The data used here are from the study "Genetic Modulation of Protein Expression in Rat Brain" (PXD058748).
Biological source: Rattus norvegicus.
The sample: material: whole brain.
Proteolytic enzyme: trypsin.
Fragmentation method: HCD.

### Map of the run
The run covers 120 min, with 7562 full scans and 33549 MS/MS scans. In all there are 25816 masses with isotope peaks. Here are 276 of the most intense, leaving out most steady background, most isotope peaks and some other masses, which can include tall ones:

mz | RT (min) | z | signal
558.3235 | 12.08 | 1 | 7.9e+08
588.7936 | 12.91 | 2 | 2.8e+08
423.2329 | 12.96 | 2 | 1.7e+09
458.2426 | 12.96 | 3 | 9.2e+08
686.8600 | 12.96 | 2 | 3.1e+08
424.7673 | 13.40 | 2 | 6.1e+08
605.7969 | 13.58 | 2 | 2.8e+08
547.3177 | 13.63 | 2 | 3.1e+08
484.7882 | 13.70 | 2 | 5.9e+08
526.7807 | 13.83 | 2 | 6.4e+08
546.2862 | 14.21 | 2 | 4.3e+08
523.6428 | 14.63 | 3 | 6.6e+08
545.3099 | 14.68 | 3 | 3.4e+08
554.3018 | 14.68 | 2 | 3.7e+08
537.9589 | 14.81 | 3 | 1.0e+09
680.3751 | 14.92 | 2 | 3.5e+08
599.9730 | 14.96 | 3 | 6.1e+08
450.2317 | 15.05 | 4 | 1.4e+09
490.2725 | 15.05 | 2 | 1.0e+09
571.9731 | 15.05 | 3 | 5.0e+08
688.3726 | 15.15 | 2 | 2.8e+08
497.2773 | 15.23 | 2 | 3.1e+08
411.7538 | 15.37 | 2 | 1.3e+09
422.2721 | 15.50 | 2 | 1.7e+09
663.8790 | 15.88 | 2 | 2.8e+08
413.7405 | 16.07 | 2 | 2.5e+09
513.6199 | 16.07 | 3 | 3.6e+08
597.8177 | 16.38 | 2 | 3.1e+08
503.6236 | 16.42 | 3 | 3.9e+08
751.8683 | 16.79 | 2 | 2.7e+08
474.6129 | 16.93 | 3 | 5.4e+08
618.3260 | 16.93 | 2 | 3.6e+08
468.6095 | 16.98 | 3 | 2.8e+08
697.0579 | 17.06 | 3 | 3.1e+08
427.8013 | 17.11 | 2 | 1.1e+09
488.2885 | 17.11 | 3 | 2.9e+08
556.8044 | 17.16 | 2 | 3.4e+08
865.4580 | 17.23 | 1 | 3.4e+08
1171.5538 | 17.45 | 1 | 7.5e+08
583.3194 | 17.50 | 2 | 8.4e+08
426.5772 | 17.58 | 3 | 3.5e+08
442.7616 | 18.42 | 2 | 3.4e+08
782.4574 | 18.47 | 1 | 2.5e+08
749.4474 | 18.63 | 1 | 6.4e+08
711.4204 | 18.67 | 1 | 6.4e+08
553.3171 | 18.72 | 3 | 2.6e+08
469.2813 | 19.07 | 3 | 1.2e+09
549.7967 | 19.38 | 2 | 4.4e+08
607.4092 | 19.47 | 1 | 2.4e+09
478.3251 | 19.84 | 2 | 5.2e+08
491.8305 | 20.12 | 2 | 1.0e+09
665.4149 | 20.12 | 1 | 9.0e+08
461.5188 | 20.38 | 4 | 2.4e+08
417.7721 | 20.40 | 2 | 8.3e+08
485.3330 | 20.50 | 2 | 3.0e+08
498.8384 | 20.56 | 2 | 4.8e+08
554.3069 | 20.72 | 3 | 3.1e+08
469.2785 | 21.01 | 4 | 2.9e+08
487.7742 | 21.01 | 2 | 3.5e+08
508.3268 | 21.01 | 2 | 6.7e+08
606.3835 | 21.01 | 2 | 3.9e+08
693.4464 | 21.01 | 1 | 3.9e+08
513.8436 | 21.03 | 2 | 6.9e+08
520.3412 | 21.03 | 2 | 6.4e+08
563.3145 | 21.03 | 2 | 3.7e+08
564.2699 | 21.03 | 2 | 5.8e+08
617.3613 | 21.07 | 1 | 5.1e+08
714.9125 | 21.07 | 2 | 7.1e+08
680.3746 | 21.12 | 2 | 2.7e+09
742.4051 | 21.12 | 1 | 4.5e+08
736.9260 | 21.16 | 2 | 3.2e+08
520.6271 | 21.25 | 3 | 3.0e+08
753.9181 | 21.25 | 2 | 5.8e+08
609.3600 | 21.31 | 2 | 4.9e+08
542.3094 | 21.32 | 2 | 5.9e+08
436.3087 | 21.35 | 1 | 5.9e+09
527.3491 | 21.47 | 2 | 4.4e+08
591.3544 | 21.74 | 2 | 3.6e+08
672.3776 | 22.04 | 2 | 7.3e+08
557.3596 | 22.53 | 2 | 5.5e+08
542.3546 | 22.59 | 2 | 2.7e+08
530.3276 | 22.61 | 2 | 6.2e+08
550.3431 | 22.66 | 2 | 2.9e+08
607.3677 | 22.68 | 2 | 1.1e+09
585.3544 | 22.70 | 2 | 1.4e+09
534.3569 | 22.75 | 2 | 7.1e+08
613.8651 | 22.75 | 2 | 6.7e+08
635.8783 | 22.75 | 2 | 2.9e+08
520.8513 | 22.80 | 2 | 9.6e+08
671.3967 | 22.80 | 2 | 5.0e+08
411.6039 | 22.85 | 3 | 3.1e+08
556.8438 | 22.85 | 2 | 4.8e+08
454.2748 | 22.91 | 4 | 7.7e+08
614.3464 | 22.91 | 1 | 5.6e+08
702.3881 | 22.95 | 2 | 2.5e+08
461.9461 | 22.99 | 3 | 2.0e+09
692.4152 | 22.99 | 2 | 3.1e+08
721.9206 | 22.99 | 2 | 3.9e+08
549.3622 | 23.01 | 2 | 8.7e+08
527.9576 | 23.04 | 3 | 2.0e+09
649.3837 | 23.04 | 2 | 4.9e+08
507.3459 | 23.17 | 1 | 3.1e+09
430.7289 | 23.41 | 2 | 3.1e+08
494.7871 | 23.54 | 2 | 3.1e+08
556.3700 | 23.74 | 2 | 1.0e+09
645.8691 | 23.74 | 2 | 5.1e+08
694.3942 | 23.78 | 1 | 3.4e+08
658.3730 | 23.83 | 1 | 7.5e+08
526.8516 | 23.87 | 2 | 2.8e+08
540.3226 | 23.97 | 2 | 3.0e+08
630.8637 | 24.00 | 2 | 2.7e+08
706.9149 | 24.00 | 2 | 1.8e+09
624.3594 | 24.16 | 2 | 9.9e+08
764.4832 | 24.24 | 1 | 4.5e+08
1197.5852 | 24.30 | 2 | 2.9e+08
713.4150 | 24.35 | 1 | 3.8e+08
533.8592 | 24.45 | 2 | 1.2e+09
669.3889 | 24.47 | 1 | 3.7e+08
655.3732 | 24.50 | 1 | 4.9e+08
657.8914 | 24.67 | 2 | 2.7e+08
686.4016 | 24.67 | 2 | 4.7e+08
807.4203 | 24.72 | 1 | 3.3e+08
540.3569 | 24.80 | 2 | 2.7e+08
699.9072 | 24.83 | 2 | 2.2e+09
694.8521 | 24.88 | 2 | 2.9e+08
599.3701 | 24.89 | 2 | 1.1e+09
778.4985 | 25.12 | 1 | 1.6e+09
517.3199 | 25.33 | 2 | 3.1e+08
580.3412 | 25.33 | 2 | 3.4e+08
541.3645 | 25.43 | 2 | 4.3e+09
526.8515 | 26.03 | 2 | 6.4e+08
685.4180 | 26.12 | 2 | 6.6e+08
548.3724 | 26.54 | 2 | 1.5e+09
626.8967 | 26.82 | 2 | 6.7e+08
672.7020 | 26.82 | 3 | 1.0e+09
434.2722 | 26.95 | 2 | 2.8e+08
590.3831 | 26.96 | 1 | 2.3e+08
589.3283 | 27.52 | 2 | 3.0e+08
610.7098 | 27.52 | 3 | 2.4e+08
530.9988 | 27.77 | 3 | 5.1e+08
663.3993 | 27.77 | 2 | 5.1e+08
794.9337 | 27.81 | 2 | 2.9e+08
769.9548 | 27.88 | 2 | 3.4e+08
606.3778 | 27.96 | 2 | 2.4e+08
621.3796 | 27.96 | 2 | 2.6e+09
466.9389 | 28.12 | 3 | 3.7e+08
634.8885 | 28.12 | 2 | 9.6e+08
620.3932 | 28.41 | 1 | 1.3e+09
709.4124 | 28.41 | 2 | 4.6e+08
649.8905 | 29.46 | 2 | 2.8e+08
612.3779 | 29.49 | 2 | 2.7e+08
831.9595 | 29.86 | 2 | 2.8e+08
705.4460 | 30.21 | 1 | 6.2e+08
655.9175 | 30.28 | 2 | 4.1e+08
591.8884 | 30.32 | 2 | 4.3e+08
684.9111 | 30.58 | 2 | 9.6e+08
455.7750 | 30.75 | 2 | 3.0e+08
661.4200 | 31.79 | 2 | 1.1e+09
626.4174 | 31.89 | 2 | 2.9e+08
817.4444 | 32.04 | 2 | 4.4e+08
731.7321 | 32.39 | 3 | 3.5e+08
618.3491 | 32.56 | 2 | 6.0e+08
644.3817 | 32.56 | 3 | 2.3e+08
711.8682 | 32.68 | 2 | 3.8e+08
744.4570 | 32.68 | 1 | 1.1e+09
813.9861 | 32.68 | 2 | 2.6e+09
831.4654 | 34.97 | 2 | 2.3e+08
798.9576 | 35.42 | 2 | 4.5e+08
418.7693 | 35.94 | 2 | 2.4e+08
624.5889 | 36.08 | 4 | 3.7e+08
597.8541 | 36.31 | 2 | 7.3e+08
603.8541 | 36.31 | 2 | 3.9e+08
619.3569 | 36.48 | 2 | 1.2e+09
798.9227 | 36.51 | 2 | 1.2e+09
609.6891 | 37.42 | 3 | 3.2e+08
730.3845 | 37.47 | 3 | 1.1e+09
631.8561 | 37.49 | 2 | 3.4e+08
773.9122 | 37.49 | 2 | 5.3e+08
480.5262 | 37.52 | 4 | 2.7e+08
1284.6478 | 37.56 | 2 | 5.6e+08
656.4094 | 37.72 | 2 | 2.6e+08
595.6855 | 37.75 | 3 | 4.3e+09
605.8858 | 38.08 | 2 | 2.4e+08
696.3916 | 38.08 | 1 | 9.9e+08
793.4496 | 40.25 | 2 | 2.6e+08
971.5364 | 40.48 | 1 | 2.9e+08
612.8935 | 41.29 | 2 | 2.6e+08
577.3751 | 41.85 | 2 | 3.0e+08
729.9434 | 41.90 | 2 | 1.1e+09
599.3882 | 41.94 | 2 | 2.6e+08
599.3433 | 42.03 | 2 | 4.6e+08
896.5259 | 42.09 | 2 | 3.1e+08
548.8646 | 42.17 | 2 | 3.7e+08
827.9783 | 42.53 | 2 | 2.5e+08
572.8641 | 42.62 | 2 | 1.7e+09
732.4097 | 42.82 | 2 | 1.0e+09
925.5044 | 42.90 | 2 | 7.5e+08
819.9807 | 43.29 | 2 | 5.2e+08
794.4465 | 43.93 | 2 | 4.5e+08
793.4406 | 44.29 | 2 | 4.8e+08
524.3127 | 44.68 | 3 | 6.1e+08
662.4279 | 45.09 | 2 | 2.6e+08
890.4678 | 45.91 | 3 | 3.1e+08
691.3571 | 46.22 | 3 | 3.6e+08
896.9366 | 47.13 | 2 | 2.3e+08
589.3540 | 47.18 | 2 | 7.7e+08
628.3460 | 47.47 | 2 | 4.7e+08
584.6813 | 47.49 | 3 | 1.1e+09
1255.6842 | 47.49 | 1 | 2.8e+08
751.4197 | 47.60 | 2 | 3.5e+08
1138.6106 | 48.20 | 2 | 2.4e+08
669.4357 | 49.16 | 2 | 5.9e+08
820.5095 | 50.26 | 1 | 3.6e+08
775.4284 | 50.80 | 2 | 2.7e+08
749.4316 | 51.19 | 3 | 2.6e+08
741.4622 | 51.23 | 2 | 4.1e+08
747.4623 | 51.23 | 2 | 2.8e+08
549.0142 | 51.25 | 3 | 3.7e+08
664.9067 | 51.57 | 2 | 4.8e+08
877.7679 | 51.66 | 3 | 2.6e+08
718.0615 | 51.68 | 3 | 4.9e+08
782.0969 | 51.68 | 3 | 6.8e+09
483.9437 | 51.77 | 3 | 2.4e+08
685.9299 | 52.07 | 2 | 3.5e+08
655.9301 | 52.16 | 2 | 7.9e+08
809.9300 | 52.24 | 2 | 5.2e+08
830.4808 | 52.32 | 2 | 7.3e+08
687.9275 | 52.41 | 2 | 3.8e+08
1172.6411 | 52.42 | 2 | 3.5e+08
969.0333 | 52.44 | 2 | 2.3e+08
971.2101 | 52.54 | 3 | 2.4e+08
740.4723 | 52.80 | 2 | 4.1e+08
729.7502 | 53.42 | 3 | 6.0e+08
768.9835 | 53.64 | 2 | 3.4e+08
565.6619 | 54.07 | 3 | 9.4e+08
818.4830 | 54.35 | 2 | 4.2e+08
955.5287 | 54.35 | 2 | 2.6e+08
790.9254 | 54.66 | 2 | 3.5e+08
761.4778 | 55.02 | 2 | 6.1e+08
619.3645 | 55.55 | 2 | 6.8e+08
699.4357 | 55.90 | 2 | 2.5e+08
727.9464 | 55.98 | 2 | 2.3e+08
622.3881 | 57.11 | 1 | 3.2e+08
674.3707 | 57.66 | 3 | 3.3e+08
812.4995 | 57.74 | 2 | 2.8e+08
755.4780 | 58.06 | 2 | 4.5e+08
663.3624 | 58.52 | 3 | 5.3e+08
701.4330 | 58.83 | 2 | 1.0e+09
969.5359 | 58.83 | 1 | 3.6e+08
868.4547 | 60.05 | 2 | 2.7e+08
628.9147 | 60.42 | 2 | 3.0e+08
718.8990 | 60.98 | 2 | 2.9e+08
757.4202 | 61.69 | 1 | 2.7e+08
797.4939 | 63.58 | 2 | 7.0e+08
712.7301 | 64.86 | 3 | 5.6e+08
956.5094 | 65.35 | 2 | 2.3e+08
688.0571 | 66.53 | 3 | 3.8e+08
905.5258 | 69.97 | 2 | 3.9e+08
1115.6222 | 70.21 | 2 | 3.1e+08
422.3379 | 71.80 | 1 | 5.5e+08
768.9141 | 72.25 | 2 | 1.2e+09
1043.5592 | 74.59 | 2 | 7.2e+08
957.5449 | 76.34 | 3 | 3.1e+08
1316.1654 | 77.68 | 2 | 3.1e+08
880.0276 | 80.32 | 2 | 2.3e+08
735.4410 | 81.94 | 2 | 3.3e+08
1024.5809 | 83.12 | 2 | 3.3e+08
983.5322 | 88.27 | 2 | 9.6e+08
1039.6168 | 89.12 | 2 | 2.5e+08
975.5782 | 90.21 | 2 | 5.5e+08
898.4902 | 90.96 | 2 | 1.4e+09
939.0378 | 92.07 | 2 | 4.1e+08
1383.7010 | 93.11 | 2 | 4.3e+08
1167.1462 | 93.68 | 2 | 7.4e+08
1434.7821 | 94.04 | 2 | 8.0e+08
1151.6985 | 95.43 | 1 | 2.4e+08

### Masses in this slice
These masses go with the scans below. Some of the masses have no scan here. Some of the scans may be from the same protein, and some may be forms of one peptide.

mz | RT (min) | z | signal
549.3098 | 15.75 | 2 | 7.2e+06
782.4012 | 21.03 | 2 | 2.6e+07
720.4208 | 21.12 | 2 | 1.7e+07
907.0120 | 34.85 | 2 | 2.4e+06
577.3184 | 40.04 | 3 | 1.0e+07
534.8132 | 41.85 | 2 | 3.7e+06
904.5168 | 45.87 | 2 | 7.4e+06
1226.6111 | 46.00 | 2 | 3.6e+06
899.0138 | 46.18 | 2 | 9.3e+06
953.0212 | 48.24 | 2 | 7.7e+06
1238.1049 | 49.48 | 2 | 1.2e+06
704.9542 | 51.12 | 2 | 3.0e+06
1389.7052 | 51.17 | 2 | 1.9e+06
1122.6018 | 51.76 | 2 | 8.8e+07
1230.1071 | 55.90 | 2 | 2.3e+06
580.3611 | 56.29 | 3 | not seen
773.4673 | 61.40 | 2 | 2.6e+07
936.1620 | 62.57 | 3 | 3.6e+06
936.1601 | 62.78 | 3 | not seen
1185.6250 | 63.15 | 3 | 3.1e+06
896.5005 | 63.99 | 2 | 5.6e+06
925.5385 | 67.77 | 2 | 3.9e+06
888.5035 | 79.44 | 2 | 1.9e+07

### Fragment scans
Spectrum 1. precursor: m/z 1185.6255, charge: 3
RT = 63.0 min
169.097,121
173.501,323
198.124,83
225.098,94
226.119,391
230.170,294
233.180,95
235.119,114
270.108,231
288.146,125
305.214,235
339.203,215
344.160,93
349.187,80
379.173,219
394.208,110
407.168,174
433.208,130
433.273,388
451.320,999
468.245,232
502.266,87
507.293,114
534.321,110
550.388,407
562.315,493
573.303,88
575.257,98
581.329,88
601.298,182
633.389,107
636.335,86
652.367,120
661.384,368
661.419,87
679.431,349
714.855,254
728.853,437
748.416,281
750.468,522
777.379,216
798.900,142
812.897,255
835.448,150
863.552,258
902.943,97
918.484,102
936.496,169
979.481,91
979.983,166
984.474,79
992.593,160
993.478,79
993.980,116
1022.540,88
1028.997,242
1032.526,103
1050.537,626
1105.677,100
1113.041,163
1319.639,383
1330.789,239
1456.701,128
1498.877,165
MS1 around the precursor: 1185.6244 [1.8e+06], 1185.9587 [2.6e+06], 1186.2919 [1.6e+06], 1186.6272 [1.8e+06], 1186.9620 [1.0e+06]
Peak identities: 451.320 y1 | 1050.537 b7 | 750.468 y4 | 562.315 b2 | 728.853 b11^2 | 550.388 y2 | 226.119 internal PQ | 433.273 b1 | 1319.639 b10 | 661.384 b3 | 679.431 y3 | 748.416 b4 | 863.552 y5 | 812.897 b13^2 | 1028.997 b17^2 | 1330.789 y9 | 305.214 intact tag | 468.245 internal PQLE | 270.108 internal PGD | 777.379 b12^2 | 339.203 internal PQL | 601.298 internal PAPTYA | 407.168 internal PGDH | 936.496 b6 | 1498.877 y11 | 1113.041 b19^2 | 992.593 y6 | 835.448 b5 | 433.208 internal APTY | 1456.701 b11 | 169.097 internal PA | 652.367 internal PQLELA | 993.980 b16^2 iso1 | 235.119 internal HP | 507.293 internal PAPQL | 394.208 internal PAPQ | 534.321 a2 | 633.389 a3 | 1032.526 b7-18 | 918.484 b6-18 | 1105.677 y7 | 575.257 internal PGDHPA | 902.943 b15-18^2 | 581.329 internal PQLEL | 1022.540 a7 | 661.419 y3-18 | 636.335 internal PAPQLE | 198.124 internal PQ-28 | 984.474 b16-18^2 | 993.478 b16^2
Hits:
1. [TMTpro]-QEVSSTNPGDHPAPTYAPAPQLELAEVK[TMTpro], probability 0.99
From: RCG51505, isoform CRA_a (Palm3, A6IYB5)

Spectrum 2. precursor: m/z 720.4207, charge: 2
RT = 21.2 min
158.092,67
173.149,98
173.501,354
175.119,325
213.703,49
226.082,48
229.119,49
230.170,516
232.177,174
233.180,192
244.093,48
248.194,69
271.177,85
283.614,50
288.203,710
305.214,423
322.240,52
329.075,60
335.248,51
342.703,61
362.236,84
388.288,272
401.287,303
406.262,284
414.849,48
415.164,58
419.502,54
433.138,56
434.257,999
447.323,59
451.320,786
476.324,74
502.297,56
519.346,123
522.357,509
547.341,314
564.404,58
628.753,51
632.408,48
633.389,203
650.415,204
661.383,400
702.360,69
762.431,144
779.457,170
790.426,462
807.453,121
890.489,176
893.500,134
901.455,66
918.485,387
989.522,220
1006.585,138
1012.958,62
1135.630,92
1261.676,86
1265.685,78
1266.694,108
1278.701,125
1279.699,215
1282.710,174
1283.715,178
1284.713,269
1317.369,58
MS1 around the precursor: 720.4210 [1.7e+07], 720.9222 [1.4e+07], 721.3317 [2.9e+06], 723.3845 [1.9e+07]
Peak identities: 434.257 b1 | 451.320 y1 | 522.357 y2 | 790.426 b4 | 305.214 intact tag | 661.383 b3 | 918.485 b5 | 547.341 b2 | 406.262 a1 | 989.522 b6 | 650.415 y3 | 633.389 a3 | 890.489 a5 | 779.457 y4 | 762.431 y4-17 | 1006.585 y6 | 893.500 y5 | 519.346 a2 | 901.455 b5-17 | 226.082 internal NE-18 | 632.408 y3-18 | 244.093 internal NE
Hits:
1. [TMTpro]-ELNEQAK[TMTpro], probability 0.99
From: Bridge-like lipid transfer protein family member 1 (Bltp1, F1LVK0)

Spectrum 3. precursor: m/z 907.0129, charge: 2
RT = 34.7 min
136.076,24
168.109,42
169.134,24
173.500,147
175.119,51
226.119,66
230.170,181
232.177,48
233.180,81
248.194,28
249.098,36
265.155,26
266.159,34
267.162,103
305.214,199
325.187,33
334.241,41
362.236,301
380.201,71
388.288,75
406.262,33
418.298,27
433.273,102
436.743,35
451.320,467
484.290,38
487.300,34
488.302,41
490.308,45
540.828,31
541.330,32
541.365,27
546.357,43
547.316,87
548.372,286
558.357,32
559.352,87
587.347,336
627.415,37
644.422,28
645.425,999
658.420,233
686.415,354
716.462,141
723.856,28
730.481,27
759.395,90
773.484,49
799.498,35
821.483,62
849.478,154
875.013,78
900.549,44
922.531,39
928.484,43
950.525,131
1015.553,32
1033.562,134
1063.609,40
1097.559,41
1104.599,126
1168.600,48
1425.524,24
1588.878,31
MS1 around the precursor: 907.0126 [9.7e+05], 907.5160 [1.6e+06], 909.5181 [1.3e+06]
Peak identities: 645.425 y3 | 451.320 y1 | 686.415 b4 | 587.347 b3 | 362.236 b1 | 548.372 y2 | 658.420 a4 | 305.214 intact tag | 849.478 b5 | 716.462 y4 | 1033.562 b7-64 | 950.525 b6 | 1104.599 b8-64 | 559.352 a3 | 875.013 prec-64^2 | 226.119 internal PQ | 821.483 a5 | 1168.600 b8 | 900.549 y6-64 | 1097.559 b7 | 334.241 a1 | 1063.609 y7-64 | 922.531 a6 | 627.415 y3-18 | 799.498 y5-64 | 325.187 internal PQV | 136.076 Y immonium
Hits:
1. [TMTpro]-GPQVYTM[Oxidation]APPK[TMTpro], probability 0.99
From: Ig gamma-2A chain C region (Igg-2a, P20760)

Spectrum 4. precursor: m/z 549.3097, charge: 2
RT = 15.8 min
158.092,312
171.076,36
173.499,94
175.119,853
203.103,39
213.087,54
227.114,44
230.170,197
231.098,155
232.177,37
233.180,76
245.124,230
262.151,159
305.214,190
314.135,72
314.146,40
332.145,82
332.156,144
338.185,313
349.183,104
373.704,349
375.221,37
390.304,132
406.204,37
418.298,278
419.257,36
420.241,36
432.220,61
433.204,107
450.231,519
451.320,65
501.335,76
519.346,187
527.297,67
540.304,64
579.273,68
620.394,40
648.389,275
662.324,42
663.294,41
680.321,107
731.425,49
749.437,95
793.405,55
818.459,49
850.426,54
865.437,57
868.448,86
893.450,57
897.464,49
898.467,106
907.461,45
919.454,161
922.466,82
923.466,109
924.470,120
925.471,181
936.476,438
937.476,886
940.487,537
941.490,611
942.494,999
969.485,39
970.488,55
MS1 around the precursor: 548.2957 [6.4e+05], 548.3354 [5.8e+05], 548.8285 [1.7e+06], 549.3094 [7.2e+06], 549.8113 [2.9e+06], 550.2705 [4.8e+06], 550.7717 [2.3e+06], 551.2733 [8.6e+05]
Peak identities: 175.119 y1 | 158.092 y1-17 | 418.298 b1 | 245.124 y2-17 | 305.214 intact tag | 519.346 b2 | 262.151 y2 | 332.156 y3-17 | 390.304 a1 | 680.321 y6 | 349.183 y3 | 749.437 b4 | 332.145 internal TTE | 501.335 b2-18 | 314.135 internal TTE-18 | 579.273 y5 | 540.304 prec-18^2 | 731.425 b4-18 | 818.459 b5-18 | 663.294 y6-17 | 620.394 b3
Hits:
1. [TMTpro]-LTTESSR, probability 0.65
2. [TMTpro]-LTTSESR, probability 0.05

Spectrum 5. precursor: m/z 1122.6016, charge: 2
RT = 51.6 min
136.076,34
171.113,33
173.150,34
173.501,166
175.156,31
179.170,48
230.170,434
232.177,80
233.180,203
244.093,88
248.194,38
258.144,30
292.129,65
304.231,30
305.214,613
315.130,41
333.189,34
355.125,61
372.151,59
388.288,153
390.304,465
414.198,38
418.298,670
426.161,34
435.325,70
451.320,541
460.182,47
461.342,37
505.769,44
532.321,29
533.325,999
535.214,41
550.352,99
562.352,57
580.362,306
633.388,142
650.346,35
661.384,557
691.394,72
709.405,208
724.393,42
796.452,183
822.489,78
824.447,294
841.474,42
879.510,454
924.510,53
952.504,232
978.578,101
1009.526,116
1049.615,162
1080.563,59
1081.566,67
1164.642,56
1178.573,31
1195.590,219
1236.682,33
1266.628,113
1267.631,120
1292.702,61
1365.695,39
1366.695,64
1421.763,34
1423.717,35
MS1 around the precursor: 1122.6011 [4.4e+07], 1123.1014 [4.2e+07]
Peak identities: 533.325 b2 | 418.298 b1 | 305.214 intact tag | 661.384 b3 | 451.320 y1 | 390.304 a1 | 879.510 y5 | 580.362 y2 | 824.447 b4 | 952.504 b5 | 1195.590 b8 | 709.405 y3 | 796.452 a4 | 1049.615 y7 | 633.388 a3 | 1267.631 b9 iso1 | 1009.526 b6 | 1266.628 b9 | 978.578 y6 | 244.093 internal DQ | 822.489 y4 | 691.394 y3-18 | 1081.566 b7 iso1 | 292.129 internal QY | 1366.695 b10 iso1 | 1292.702 y10 | 1080.563 b7 | 372.151 internal QGAD | 562.352 y2-18 | 1164.642 y8 | 924.510 a5 | 315.130 internal GADA | 535.214 internal DQYQ | 1365.695 b10 | 136.076 Y immonium | 171.113 internal AV | 1178.573 b8-17
Hits:
1. [TMTpro]-IDQYQGADAVGLEEK[TMTpro], probability 0.99
From: Thioredoxin-like protein 1 (Txnl1, Q920J4)

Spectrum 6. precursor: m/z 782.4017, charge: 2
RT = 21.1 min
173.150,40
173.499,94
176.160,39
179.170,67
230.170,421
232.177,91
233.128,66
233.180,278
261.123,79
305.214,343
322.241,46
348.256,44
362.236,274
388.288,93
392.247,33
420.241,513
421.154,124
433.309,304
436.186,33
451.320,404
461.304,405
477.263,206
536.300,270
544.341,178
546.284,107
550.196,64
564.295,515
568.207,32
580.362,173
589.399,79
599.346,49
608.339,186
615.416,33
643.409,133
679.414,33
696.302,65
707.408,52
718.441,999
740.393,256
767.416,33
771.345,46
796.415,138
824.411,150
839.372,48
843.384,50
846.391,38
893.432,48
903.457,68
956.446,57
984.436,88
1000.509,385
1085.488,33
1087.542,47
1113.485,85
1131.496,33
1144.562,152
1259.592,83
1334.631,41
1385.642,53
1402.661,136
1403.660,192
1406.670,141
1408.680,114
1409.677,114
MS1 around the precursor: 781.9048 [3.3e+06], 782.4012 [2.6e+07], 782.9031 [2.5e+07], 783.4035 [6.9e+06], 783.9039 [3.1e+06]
Peak identities: 564.295 b3 | 420.241 b1 | 451.320 y1 | 1000.509 y5 | 305.214 intact tag | 433.309 y1-18 | 536.300 a3 | 740.393 y3 | 477.263 b2 | 580.362 y2 | 1144.562 y7 | 824.411 b5 | 796.415 a5 | 421.154 internal PYC[Carbamidomethyl] | 546.284 b3-18 | 984.436 b6 | 1113.485 b7 | 903.457 y4 | 550.196 internal PYC[Carbamidomethyl]E | 956.446 a6 | 1087.542 y6 | 392.247 a1 | 1085.488 a7
Hits:
1. [TMTpro]-DGSPYC[Carbamidomethyl]EK[TMTpro], probability 0.99
From: Actin-binding LIM protein 1 (Ablim1, A0A8I5Y6A1)

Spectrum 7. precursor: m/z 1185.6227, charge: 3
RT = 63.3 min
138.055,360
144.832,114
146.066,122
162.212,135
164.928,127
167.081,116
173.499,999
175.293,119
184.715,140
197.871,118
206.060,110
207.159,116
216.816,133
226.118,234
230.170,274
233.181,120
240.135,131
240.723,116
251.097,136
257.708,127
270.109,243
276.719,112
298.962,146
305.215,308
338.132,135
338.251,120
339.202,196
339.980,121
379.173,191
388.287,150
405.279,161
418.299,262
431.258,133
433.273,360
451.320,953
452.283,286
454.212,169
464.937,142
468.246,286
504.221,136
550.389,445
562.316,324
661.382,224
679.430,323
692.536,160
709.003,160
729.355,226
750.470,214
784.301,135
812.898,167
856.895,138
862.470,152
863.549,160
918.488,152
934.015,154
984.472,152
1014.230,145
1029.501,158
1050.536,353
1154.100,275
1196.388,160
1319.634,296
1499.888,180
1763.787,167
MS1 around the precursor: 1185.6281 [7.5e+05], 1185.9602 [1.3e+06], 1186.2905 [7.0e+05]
The same precursor as scan 1 and at about the same time. Shared peaks include that scan's b7, b10, b13^2, y1, y2, y3, y4 and y5.
Peak identities: 451.320 y1 | 550.389 y2 | 433.273 b1 | 1050.536 b7 | 562.316 b2 | 679.430 y3 | 305.215 intact tag | 1319.634 b10 | 468.246 internal PQLE | 270.109 internal PGD | 661.382 b3 | 750.470 y4 | 339.202 internal PQL | 812.898 b13^2 | 405.279 a1 | 863.549 y5 | 918.488 b6-18 | 984.472 b16-18^2 | 504.221 internal PGDHP | 240.135 internal APA
Hits:
1. [TMTpro]-QEVSSTNPGDHPAPTYAPAPQLELAEVK[TMTpro], probability 0.90
From: RCG51505, isoform CRA_a (Palm3, A6IYB5)

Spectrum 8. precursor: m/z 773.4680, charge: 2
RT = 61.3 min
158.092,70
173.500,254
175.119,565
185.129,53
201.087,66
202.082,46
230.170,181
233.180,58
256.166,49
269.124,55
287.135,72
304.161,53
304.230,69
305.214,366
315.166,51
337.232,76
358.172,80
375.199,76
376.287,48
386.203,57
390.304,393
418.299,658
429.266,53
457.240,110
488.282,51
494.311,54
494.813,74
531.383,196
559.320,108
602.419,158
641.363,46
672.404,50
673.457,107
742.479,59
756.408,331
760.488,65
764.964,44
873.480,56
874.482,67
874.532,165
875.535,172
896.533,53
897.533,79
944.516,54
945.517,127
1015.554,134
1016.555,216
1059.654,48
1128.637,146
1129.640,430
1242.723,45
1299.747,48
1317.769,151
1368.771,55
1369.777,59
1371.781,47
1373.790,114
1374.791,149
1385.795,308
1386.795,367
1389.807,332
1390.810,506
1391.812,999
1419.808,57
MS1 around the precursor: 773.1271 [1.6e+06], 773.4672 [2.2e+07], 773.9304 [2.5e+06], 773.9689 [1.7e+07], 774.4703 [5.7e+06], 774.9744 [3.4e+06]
Peak identities: 418.299 b1 | 175.119 y1 | 390.304 a1 | 305.214 intact tag | 531.383 b2 | 875.535 b6 iso1 | 874.532 b6 | 602.419 b3 | 1128.637 y11 | 1015.554 y10 | 559.320 y5 | 673.457 b4 | 358.172 y3-17 | 375.199 y3 | 287.135 y2-17 | 158.092 y1-17 | 760.488 b5 | 742.479 b5-18 | 386.203 internal ASNI | 873.480 y8 | 944.516 y9 | 304.161 y2 | 488.282 y4 | 315.166 internal SNI | 672.404 y6 | 256.166 internal IAA
Hits:
1. [TMTpro]-IIAASNIALAER, probability 0.99
From: Inositol monophosphatase 1 (Impa1, P97697)

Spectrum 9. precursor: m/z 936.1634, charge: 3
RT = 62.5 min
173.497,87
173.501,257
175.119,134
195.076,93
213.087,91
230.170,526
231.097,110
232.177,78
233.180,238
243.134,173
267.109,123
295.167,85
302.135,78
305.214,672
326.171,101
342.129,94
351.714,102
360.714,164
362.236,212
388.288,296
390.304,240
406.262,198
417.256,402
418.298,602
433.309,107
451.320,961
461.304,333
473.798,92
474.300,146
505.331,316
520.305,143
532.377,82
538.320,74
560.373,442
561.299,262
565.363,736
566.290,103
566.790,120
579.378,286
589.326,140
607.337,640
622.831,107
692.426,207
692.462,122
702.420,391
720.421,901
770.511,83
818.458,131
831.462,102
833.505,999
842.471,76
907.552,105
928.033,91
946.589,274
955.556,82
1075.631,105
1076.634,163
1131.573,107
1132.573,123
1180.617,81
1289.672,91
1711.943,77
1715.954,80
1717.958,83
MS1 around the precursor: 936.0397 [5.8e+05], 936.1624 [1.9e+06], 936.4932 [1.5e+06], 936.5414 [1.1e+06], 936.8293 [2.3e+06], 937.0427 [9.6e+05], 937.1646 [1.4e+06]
Peak identities: 833.505 b5 | 451.320 y1 | 720.421 b4 | 565.363 y2 | 305.214 intact tag | 607.337 b3 | 702.420 y3 | 946.589 b6 | 692.426 a4 | 406.262 b1 | 243.134 internal LE | 520.305 b2 | 589.326 b3-18 | 267.109 internal EH | 1132.573 y7 iso1 | 566.790 y7^2 iso1 | 231.097 internal ET | 433.309 y1-18 | 622.831 y8^2 | 1131.573 y7 | 1075.631 b7 | 566.290 y7^2 | 831.462 y4 | 351.714 y3^2 | 213.087 internal ET-18 | 302.135 internal TEA
Hits:
1. [TMTpro]-TNSILLETEAADLGNEEHNK[TMTpro], probability 0.99
From: Trafficking kinesin protein 1 (Trak1, A0A8I6AI05)

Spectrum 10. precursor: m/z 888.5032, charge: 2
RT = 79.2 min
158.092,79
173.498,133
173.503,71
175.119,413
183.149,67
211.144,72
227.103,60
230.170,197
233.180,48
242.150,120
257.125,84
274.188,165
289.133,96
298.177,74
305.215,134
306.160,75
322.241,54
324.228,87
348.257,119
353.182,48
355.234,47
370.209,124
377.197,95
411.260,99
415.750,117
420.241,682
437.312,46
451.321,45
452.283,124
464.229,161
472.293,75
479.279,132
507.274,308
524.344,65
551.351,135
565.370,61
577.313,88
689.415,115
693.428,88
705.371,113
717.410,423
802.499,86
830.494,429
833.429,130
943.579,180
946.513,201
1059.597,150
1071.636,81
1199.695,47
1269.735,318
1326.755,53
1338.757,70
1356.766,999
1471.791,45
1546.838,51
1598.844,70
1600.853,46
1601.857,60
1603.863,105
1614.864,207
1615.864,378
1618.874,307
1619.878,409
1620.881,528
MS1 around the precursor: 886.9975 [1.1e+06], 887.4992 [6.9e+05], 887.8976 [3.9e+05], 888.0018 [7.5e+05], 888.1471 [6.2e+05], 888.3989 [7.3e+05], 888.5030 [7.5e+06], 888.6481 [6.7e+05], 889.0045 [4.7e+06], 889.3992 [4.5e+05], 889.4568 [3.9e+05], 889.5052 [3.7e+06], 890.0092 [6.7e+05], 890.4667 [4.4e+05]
Peak identities: 1356.766 y12 | 420.241 b1 | 830.494 b5 | 717.410 b4 | 175.119 y1 | 1269.735 y11 | 507.274 b2 | 946.513 y8 | 943.579 b6 | 464.229 y4 | 1059.597 y9 | 305.215 intact tag | 479.279 a2 | 833.429 y7 | 370.209 internal LQQ | 242.150 internal LQ | 689.415 a4 | 705.371 y6 | 411.260 internal SPLL | 289.133 y2-17 | 377.197 y3 | 577.313 y5 | 693.428 internal PLLLQQ | 324.228 internal PLL | 802.499 a5 | 257.125 internal QQ | 1071.636 b7 | 158.092 y1-17 | 306.160 y2 | 298.177 internal SPL | 211.144 internal PL | 1338.757 y12-18 | 183.149 internal PL-28 | 565.370 internal PLLLQ | 1199.695 b8 | 355.234 internal LLQ | 437.312 internal PLLL
Hits:
1. [TMTpro]-DSPLLLQQISAMR, probability 0.99
From: Dynactin subunit 1 (Dctn1, P28023)

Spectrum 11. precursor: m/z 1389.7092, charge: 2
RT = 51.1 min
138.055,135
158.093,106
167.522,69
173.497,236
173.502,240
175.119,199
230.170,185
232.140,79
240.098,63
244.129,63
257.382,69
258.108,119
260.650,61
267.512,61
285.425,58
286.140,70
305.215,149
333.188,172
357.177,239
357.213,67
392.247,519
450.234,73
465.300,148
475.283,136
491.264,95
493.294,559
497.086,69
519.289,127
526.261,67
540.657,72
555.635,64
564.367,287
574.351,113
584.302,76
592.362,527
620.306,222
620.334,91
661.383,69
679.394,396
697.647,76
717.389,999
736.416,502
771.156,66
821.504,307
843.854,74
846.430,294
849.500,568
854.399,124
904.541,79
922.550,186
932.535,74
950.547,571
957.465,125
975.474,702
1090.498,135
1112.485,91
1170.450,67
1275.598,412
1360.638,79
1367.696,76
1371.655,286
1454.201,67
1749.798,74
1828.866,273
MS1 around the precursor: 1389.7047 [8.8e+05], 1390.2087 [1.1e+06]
Peak identities: 717.389 y7 | 975.474 y9 | 950.547 b7 | 849.500 b6 | 493.294 b2 | 592.362 b3 | 392.247 b1 | 736.416 b5 | 679.394 b4 | 821.504 a6 | 846.430 y8 | 564.367 a3 | 1828.866 y19 | 175.119 y1 | 922.550 a7 | 333.188 y3 | 305.215 intact tag | 465.300 a2 | 475.283 b2-18 | 1090.498 y10 | 519.289 y5 | 957.465 y9-18 | 574.351 b3-18 | 158.093 y1-17 | 620.334 y6 | 1360.638 y13 | 232.140 y2 | 932.535 b7-18 | 286.140 internal PTS | 661.383 b4-18 | 357.213 internal VSGL | 244.129 internal VSG
Hits:
1. [TMTpro]-STVSGLTPGSGGLGNVDEEPTSVTGR, probability 0.99
From: Bridge-like lipid transfer protein family member 1 (Bltp1, F1LVK0)

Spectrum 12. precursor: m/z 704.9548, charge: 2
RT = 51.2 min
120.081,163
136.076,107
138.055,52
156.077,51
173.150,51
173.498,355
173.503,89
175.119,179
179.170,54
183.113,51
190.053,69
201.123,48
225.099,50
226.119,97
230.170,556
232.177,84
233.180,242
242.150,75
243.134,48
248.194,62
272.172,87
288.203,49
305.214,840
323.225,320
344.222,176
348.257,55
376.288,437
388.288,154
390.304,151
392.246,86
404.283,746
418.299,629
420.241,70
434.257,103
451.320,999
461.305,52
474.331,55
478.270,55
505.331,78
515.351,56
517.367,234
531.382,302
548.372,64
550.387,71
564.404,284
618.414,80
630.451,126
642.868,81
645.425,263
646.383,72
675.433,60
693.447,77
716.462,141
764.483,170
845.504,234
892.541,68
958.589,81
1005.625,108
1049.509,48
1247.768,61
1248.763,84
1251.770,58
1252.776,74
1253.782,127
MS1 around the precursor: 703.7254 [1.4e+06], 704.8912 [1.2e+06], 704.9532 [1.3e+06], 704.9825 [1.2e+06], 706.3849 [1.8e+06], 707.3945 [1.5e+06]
Peak identities: 451.320 y1 | 305.214 intact tag | 404.283 b1 | 376.288 a1 | 564.404 y2 | 645.425 b3 | 517.367 b2 | 845.504 b5 | 764.483 y4 | 716.462 b4 | 1005.625 y6 | 958.589 b6 | 693.447 y3 | 892.541 y5 | 675.433 y3-18
Hits:
1. [TMTpro]-VLQAELK[TMTpro], probability 0.99
From: Acetyl-CoA carboxylase 1 (Acaca, P11497)

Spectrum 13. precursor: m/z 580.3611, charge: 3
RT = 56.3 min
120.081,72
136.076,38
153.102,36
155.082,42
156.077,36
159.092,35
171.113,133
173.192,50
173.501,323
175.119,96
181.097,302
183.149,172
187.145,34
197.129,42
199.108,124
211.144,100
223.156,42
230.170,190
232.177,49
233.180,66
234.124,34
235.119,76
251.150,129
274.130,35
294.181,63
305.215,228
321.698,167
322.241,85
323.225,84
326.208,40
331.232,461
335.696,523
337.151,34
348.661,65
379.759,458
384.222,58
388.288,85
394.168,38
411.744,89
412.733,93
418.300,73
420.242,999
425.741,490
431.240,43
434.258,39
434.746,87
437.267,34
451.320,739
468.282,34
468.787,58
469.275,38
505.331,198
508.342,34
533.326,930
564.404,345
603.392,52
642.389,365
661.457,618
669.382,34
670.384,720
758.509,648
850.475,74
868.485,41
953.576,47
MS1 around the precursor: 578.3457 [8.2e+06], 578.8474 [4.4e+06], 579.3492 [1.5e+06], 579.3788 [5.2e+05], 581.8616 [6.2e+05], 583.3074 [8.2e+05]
Peak identities: 420.242 b1 | 533.326 b2 | 451.320 y1 | 670.384 b3 | 758.509 y4 | 661.457 y3 | 335.696 b3^2 | 425.741 b5-18^2 | 331.232 y3^2 | 379.759 y4^2 | 642.389 a3 | 564.404 y2 | 181.097 internal PT-18 | 305.215 intact tag | 505.331 a2 | 183.149 internal LP-28 | 171.113 internal PT-28 | 251.150 internal LH | 199.108 internal PT | 211.144 internal LP | 434.746 b5^2 | 235.119 internal HP | 850.475 b5-18 | 384.222 b4^2 | 223.156 internal LH-28 | 868.485 b5
Hits:
1. [TMTpro]-DLHPTLPPLK[TMTpro], probability 0.99
From: Serine/threonine-protein kinase receptor (Bmpr1b, A0A8I6A0G0)

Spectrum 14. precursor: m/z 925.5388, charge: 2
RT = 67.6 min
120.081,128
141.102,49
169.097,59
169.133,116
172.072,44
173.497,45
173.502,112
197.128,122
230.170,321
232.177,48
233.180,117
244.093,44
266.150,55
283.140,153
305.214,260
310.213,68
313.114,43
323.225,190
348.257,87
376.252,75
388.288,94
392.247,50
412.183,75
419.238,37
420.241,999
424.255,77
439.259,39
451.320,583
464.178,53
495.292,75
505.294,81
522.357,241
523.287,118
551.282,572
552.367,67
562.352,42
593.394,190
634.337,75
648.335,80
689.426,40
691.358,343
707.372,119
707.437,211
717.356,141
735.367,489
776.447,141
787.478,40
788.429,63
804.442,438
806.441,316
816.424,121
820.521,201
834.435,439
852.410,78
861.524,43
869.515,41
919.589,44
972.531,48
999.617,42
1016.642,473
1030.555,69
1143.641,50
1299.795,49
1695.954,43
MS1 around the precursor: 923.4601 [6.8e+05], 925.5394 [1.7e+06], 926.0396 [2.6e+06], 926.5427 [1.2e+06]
Peak identities: 420.241 b1 | 451.320 y1 | 551.282 b2 | 735.367 b4 | 1016.642 y7 | 834.435 b5 | 806.441 a5 | 305.214 intact tag | 522.357 y2 | 707.437 y4 | 820.521 y5 | 593.394 y3 | 717.356 b4-18 | 197.128 internal VP | 816.424 b5-18 | 707.372 a4 | 523.287 a2 | 169.133 internal VP-28 | 648.335 b3 | 424.255 internal PVLN | 495.292 internal PVLNA | 1030.555 b7 | 310.213 internal PVL | 1143.641 b8 | 392.247 a1 | 1299.795 y10 | 919.589 y6 | 999.617 y7-17 | 689.426 y4-18
Hits:
1. [TMTpro]-DMPSVPVLNAAK[TMTpro], probability 0.99
From: Calmodulin-regulated spectrin-associated protein 2 (Camsap2, D4AEC2)

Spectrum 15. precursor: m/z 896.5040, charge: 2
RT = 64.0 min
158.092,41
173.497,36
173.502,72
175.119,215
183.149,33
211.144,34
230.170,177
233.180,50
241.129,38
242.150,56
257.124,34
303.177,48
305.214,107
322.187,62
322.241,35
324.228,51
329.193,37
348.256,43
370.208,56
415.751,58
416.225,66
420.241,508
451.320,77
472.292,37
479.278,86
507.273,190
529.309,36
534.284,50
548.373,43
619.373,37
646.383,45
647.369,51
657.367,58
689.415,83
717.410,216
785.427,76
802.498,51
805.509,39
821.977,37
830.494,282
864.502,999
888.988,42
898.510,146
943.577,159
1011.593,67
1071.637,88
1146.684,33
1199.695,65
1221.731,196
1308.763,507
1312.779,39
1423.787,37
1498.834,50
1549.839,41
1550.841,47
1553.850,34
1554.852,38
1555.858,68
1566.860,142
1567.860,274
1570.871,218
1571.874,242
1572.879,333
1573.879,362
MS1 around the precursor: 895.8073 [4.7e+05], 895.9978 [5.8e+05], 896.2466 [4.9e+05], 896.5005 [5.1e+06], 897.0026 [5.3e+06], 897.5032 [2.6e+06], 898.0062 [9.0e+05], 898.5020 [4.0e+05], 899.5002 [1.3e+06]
Against scan 10, this peptide measures about 16.00 Da heavier. Recurring here: scan 10's b1, b2, b4, b5, b6, b7, b8 and y1.
Peak identities: 864.502 prec-64^2 | 420.241 b1 | 1308.763 y12-64 | 830.494 b5 | 717.410 b4 | 175.119 y1 | 1221.731 y11-64 | 507.273 b2 | 943.577 b6 | 898.510 y8-64 | 305.214 intact tag | 1071.637 b7 | 479.278 a2 | 689.415 a4 | 785.427 y7-64 | 1011.593 y9-64 | 416.225 y4-64 | 1199.695 b8 | 657.367 y6-64 | 370.208 internal LQQ | 802.498 a5 | 324.228 internal PLL | 158.092 y1-17 | 1312.779 b9 | 329.193 y3-64 | 529.309 y5-64
Hits:
1. [TMTpro]-DSPLLLQQISAM[Oxidation]R, probability 0.99
From: Dynactin subunit 1 (Dctn1, P28023)

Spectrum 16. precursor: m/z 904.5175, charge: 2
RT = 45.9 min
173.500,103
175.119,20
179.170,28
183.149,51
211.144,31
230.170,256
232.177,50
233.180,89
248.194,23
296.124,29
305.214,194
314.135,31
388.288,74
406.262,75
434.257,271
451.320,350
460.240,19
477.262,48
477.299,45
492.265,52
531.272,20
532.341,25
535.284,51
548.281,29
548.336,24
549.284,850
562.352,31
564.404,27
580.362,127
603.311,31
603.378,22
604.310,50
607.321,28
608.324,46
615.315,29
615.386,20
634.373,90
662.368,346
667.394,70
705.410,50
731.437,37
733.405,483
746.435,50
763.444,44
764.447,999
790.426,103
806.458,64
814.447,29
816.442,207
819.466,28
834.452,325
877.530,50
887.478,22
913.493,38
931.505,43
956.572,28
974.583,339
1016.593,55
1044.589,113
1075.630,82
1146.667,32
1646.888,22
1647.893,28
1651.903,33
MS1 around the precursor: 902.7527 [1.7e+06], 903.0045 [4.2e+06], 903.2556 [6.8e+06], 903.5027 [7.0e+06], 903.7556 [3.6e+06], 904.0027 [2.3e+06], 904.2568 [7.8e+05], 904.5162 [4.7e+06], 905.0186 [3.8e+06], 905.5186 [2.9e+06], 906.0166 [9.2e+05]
Peak identities: 764.447 y4 | 549.284 b2 | 733.405 b4 | 451.320 y1 | 662.368 b3 | 974.583 y6 | 834.452 b5 | 434.257 b1 | 816.442 b5-18 | 305.214 intact tag | 580.362 y2 | 1044.589 b7 | 634.373 a3 | 1075.630 y7 | 406.262 a1 | 667.394 y3 | 806.458 a5 | 1016.593 a7 | 183.149 internal PL-28 | 705.410 a4 | 746.435 y4-18 | 877.530 y5 | 931.505 b6 | 913.493 b6-18 | 1146.667 y8 | 562.352 y2-18 | 211.144 internal PL | 314.135 internal PSE | 296.124 internal PSE-18 | 956.572 y6-18 | 531.272 b2-18
Hits:
1. [TMTpro]-EDIATPLPSEK[TMTpro], probability 0.99
From: Bridge-like lipid transfer protein family member 1 (Bltp1, F1LVK0)

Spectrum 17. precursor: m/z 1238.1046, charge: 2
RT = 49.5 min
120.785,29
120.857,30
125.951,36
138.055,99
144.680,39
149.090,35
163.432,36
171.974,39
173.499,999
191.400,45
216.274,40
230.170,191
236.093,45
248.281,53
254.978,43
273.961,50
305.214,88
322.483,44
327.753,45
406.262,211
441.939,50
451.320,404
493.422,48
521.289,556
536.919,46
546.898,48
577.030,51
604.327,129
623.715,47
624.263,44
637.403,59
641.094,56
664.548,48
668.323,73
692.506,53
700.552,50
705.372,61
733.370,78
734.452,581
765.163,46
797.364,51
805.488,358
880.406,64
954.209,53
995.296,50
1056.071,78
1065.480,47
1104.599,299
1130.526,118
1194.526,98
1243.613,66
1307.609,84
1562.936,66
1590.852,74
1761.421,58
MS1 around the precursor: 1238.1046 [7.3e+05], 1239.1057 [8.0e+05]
Peak identities: 734.452 y3 | 451.320 y1 | 805.488 y4 | 1104.599 y7 | 406.262 b1 | 604.327 b3-64 | 1194.526 b8-64 | 305.214 intact tag | 1307.609 b9-64 | 733.370 b4-64 | 668.323 b3 | 880.406 b5-64 | 637.403 y2 | 797.364 b4 | 1065.480 b7-64
Hits:
1. [TMTpro]-TM[Oxidation]DEM[Oxidation]GQEIPSDAPWK[TMTpro], probability 0.98
From: Amine oxidase [flavin-containing] B (Maob, P19643)

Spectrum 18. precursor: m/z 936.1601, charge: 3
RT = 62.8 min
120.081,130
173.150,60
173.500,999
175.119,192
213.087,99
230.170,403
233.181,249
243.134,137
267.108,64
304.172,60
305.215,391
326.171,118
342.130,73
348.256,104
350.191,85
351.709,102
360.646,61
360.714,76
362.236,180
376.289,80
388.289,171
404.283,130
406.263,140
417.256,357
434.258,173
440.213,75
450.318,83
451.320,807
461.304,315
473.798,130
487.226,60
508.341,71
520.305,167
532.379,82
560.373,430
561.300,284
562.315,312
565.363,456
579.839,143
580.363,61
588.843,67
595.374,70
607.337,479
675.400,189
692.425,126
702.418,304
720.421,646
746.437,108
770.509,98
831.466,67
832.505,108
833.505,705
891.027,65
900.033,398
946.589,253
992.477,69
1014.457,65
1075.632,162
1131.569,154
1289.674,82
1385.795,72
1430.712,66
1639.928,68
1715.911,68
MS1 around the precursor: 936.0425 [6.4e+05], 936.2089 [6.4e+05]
The same precursor as scan 9 and at about the same time. Shared peaks include that scan's b5, b6, b7, y1, y2, y3, y4 and y7.
Peak identities: 451.320 y1 | 833.505 b5 | 720.421 b4 | 607.337 b3 | 565.363 y2 | 305.215 intact tag | 702.418 y3 | 946.589 b6 | 520.305 b2 | 1075.632 b7 | 1131.569 y7 | 406.263 b1 | 692.425 a4 | 1715.911 b14-17 | 831.466 y4 | 1430.712 y10
Hits:
1. [TMTpro]-TNSILLETEAADLGNEEHNK[TMTpro], probability 0.99
From: Trafficking kinesin protein 1 (Trak1, A0A8I6AI05)

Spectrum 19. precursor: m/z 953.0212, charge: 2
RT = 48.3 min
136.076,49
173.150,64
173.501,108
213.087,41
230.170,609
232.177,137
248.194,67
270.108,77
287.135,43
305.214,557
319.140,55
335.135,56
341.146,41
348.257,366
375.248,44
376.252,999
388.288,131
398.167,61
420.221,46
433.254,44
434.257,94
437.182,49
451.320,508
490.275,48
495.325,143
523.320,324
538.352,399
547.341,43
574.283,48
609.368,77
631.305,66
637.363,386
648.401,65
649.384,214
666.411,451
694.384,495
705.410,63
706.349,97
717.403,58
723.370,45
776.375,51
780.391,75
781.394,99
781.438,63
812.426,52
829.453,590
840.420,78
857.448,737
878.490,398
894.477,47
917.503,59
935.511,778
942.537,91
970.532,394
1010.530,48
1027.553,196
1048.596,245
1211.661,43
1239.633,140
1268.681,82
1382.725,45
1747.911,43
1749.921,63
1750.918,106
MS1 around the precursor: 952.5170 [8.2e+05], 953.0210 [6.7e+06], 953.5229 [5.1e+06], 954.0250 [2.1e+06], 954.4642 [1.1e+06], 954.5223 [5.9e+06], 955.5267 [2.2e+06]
Peak identities: 376.252 b1 | 935.511 y6 | 857.448 b5 | 829.453 a5 | 305.214 intact tag | 451.320 y1 | 694.384 b4 | 666.411 y3 | 538.352 y2 | 878.490 y5 | 970.532 b6 | 637.363 b3 | 348.257 a1 | 523.320 b2 | 1048.596 y7 | 649.384 y3-17 | 1027.553 b7 | 495.325 a2 | 1239.633 b9 | 942.537 a6 | 1268.681 y9 | 840.420 b5-17 | 270.108 internal GPD | 609.368 a3 | 648.401 y3-18 | 781.438 y4 | 398.167 internal GPDQ | 917.503 y6-18 | 335.135 internal NGY | 319.140 internal FNG | 136.076 Y immonium | 1010.530 b7-17 | 1382.725 y10 | 1211.661 y8 | 341.146 internal PDQ | 213.087 internal PD
Hits:
1. [TMTpro]-AFNGYLGPDQSK[TMTpro], probability 0.99
From: S-formylglutathione hydrolase (Esd, B0BNE5)

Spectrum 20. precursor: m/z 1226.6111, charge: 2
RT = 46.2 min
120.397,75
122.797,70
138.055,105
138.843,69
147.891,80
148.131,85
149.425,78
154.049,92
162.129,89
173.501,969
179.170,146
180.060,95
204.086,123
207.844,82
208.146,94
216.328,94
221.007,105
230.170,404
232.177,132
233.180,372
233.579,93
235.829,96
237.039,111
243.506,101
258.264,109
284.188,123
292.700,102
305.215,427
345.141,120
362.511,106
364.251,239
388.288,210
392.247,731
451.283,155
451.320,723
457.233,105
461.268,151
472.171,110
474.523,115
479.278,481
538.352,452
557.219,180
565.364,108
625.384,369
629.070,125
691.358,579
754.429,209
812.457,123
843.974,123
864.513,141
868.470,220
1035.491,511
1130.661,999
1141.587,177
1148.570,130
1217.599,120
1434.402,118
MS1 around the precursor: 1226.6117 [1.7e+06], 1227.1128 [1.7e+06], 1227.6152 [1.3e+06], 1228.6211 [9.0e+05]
Peak identities: 392.247 b1 | 451.320 y1 | 691.358 b4 | 1035.491 b7 | 479.278 b2 | 538.352 y2 | 305.215 intact tag | 625.384 y3 | 364.251 a1 | 868.470 y5 | 754.429 y4 | 557.219 internal PDTQD | 1141.587 y7 | 451.283 a2 | 461.268 b2-18 | 1148.570 b8 | 345.141 internal DTQ | 1217.599 prec-18^2
Hits:
1. [TMTpro]-SSPDTQDLYC[Carbamidomethyl]LNESSK[TMTpro], probability 0.99
From: BDNF/NT-3 growth factors receptor (Ntrk2, Q63604)

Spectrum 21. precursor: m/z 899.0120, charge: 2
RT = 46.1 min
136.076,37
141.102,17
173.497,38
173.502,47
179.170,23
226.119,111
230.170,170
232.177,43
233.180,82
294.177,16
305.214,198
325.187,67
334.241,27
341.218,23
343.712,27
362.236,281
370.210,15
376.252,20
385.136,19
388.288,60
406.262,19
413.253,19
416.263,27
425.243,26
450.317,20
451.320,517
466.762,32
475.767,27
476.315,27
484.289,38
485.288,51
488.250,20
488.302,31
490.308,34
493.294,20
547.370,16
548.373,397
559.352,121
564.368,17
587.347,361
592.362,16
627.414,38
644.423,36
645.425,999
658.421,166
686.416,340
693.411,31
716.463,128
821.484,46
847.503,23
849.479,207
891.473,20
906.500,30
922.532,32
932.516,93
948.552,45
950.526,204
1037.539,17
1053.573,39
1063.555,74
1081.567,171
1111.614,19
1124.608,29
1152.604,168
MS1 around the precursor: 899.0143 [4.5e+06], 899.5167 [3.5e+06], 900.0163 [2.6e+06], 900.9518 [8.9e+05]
Against scan 3, this peptide measures about 16.00 Da lighter. Recurring here: scan 3's b3, b4, b5, b6, y1, y2, y3 and y4. Moved by the same mass: scan 3's b7 to 1081.567, b8 to 1152.604.
Peak identities: 645.425 y3 | 451.320 y1 | 548.373 y2 | 587.347 b3 | 686.416 b4 | 362.236 b1 | 849.479 b5 | 950.526 b6 | 305.214 intact tag | 1081.567 b7 | 1152.604 b8 | 658.421 a4 | 716.463 y4 | 559.352 a3 | 226.119 internal PQ | 932.516 b6-18 | 1063.555 b7-18 | 325.187 internal PQV | 821.484 a5 | 948.552 y6 | 1053.573 a7 | 627.414 y3-18 | 136.076 Y immonium | 922.532 a6 | 1124.608 a8 | 334.241 a1 | 847.503 y5 | 488.250 internal PQVY | 1111.614 y7
Hits:
1. [TMTpro]-GPQVYTMAPPK[TMTpro], probability 0.99
From: Ig gamma-2A chain C region (Igg-2a, P20760)

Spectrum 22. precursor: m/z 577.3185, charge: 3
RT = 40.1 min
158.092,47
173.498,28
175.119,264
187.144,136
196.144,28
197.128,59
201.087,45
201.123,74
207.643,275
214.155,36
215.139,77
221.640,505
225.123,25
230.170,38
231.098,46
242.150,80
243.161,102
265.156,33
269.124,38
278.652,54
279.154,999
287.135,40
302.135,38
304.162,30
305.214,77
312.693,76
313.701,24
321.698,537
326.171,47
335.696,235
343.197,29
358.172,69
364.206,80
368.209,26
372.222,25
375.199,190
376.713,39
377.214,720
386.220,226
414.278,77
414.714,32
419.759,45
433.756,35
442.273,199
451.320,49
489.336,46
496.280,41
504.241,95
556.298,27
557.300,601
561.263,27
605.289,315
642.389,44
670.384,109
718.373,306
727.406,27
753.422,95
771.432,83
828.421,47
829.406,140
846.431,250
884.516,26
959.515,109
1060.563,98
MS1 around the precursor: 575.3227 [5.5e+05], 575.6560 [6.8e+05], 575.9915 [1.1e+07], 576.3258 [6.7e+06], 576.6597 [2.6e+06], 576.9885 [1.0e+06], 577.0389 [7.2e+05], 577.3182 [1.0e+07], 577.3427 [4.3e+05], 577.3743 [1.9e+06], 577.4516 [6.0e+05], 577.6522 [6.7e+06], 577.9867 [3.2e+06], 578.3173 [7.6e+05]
Peak identities: 279.154 b2^2 | 377.214 b4-18^2 | 557.300 b2 | 221.640 b1^2 | 605.289 y5 | 718.373 y6 | 175.119 y1 | 846.431 y7 | 335.696 b3^2 | 386.220 b4^2 | 442.273 b1 | 375.199 y3 | 829.406 y7-17 | 187.144 internal IT-28 | 670.384 b3 | 959.515 y8 | 1060.563 y9 | 753.422 b4-18 | 504.241 y4 | 771.432 b4 | 242.150 internal LQ | 305.214 intact tag | 215.139 internal IT | 414.278 a1 | 358.172 y3-17 | 197.128 internal IT-18 | 158.092 y1-17 | 828.421 y7-18 | 231.098 internal TE | 201.087 internal EA | 642.389 a3 | 287.135 y2-17 | 302.135 internal TEA | 214.155 internal LQ-28 | 433.756 b5-18^2 | 414.714 y7-18^2 | 304.162 y2 | 343.197 internal TLQ | 884.516 b5
Hits:
1. [TMTpro]-HDITLQLTEAER, probability 0.99
From: Leucine zipper protein 1 (Luzp1, Q9ESV1)

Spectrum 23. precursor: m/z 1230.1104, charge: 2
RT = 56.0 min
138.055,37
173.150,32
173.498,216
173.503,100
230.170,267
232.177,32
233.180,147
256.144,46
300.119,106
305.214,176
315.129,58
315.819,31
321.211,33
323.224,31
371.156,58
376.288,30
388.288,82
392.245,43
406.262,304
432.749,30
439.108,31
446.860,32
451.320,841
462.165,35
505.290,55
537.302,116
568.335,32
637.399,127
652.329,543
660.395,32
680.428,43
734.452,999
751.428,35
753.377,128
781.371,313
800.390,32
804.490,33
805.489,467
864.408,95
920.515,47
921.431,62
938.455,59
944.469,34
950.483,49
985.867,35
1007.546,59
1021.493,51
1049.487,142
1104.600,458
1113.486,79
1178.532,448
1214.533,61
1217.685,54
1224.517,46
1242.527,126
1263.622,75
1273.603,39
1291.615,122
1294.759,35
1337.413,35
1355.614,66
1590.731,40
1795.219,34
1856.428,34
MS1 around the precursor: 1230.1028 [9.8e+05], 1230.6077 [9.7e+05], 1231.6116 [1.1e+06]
Against scan 17, the neutral mass is about 15.99 Da lighter. The peaks in common include that scan's b1, y1, y2, y3, y4 and y7. Moved by the same mass: that scan's b3 to 652.329, b4 to 781.371.
Peak identities: 734.452 y3 | 451.320 y1 | 652.329 b3 | 805.489 y4 | 1104.600 y7 | 1178.532 b8-64 | 781.371 b4 | 406.262 b1 | 305.214 intact tag | 1049.487 b7-64 | 753.377 a4 | 637.399 y2 | 1242.527 b8 | 1291.615 b9-64 | 537.302 b2 | 300.119 internal PSD | 864.408 b5-64 | 1113.486 b7 | 1355.614 b9 | 921.431 b6-64 | 1214.533 a8 | 1007.546 y6 | 315.129 internal GQE | 371.156 internal PSDA | 1217.685 y8 | 920.515 y5 | 1224.517 b8-18 | 1590.731 b12-64 | 462.165 internal EM[Oxidation]GQ
Hits:
1. [TMTpro]-TMDEM[Oxidation]GQEIPSDAPWK[TMTpro], probability 0.99
From: Amine oxidase [flavin-containing] B (Maob, P19643)

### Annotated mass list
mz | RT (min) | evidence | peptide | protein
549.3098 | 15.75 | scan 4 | [TMTpro]-LTTESSR (uncertain) | -
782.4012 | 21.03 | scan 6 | [TMTpro]-DGSPYC[Carbamidomethyl]EK[TMTpro] | Ablim1
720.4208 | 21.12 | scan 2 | [TMTpro]-ELNEQAK[TMTpro] | Bltp1
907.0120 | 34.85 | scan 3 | [TMTpro]-GPQVYTM[Oxidation]APPK[TMTpro] | Igg-2a
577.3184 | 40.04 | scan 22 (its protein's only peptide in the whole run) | [TMTpro]-HDITLQLTEAER | Luzp1 (rests on one peptide)
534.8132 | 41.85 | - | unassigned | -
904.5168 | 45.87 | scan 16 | [TMTpro]-EDIATPLPSEK[TMTpro] | Bltp1
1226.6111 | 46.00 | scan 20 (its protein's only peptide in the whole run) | [TMTpro]-SSPDTQDLYC[Carbamidomethyl]LNESSK[TMTpro] | Ntrk2 (rests on one peptide)
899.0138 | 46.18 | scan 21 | [TMTpro]-GPQVYTMAPPK[TMTpro] | Igg-2a
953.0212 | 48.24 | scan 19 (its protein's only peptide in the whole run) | [TMTpro]-AFNGYLGPDQSK[TMTpro] | Esd (rests on one peptide)
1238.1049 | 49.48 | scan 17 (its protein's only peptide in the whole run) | [TMTpro]-TM[Oxidation]DEM[Oxidation]GQEIPSDAPWK[TMTpro] | Maob (rests on one peptide)
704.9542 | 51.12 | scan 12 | [TMTpro]-VLQAELK[TMTpro] | Acaca
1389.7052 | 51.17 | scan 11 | [TMTpro]-STVSGLTPGSGGLGNVDEEPTSVTGR | Bltp1
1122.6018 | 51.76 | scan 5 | [TMTpro]-IDQYQGADAVGLEEK[TMTpro] | Txnl1
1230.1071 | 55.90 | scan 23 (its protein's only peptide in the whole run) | [TMTpro]-TMDEM[Oxidation]GQEIPSDAPWK[TMTpro] | Maob (rests on one peptide)
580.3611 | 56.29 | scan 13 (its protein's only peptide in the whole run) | [TMTpro]-DLHPTLPPLK[TMTpro] | Bmpr1b (rests on one peptide)
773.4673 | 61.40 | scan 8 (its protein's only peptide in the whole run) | [TMTpro]-IIAASNIALAER | Impa1 (rests on one peptide)
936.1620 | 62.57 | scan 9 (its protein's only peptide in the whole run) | [TMTpro]-TNSILLETEAADLGNEEHNK[TMTpro] | Trak1 (rests on one peptide)
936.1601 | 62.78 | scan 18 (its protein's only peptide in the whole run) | [TMTpro]-TNSILLETEAADLGNEEHNK[TMTpro] | Trak1 (rests on one peptide)
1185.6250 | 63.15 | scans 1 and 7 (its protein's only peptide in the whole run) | [TMTpro]-QEVSSTNPGDHPAPTYAPAPQLELAEVK[TMTpro] | Palm3 (rests on one peptide)
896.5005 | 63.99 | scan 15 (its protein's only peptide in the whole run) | [TMTpro]-DSPLLLQQISAM[Oxidation]R | Dctn1 (rests on one peptide)
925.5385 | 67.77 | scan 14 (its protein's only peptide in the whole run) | [TMTpro]-DMPSVPVLNAAK[TMTpro] | Camsap2 (rests on one peptide)
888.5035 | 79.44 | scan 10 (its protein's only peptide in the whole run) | [TMTpro]-DSPLLLQQISAMR | Dctn1 (rests on one peptide)

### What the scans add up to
- Scans 2, 11 and 16: 3 peptides of Bridge-like lipid transfer protein family member 1 (Bltp1, F1LVK0). These scans cover residues 2922-2932, 3595-3601 and 4208-4233 of its 5042 residues.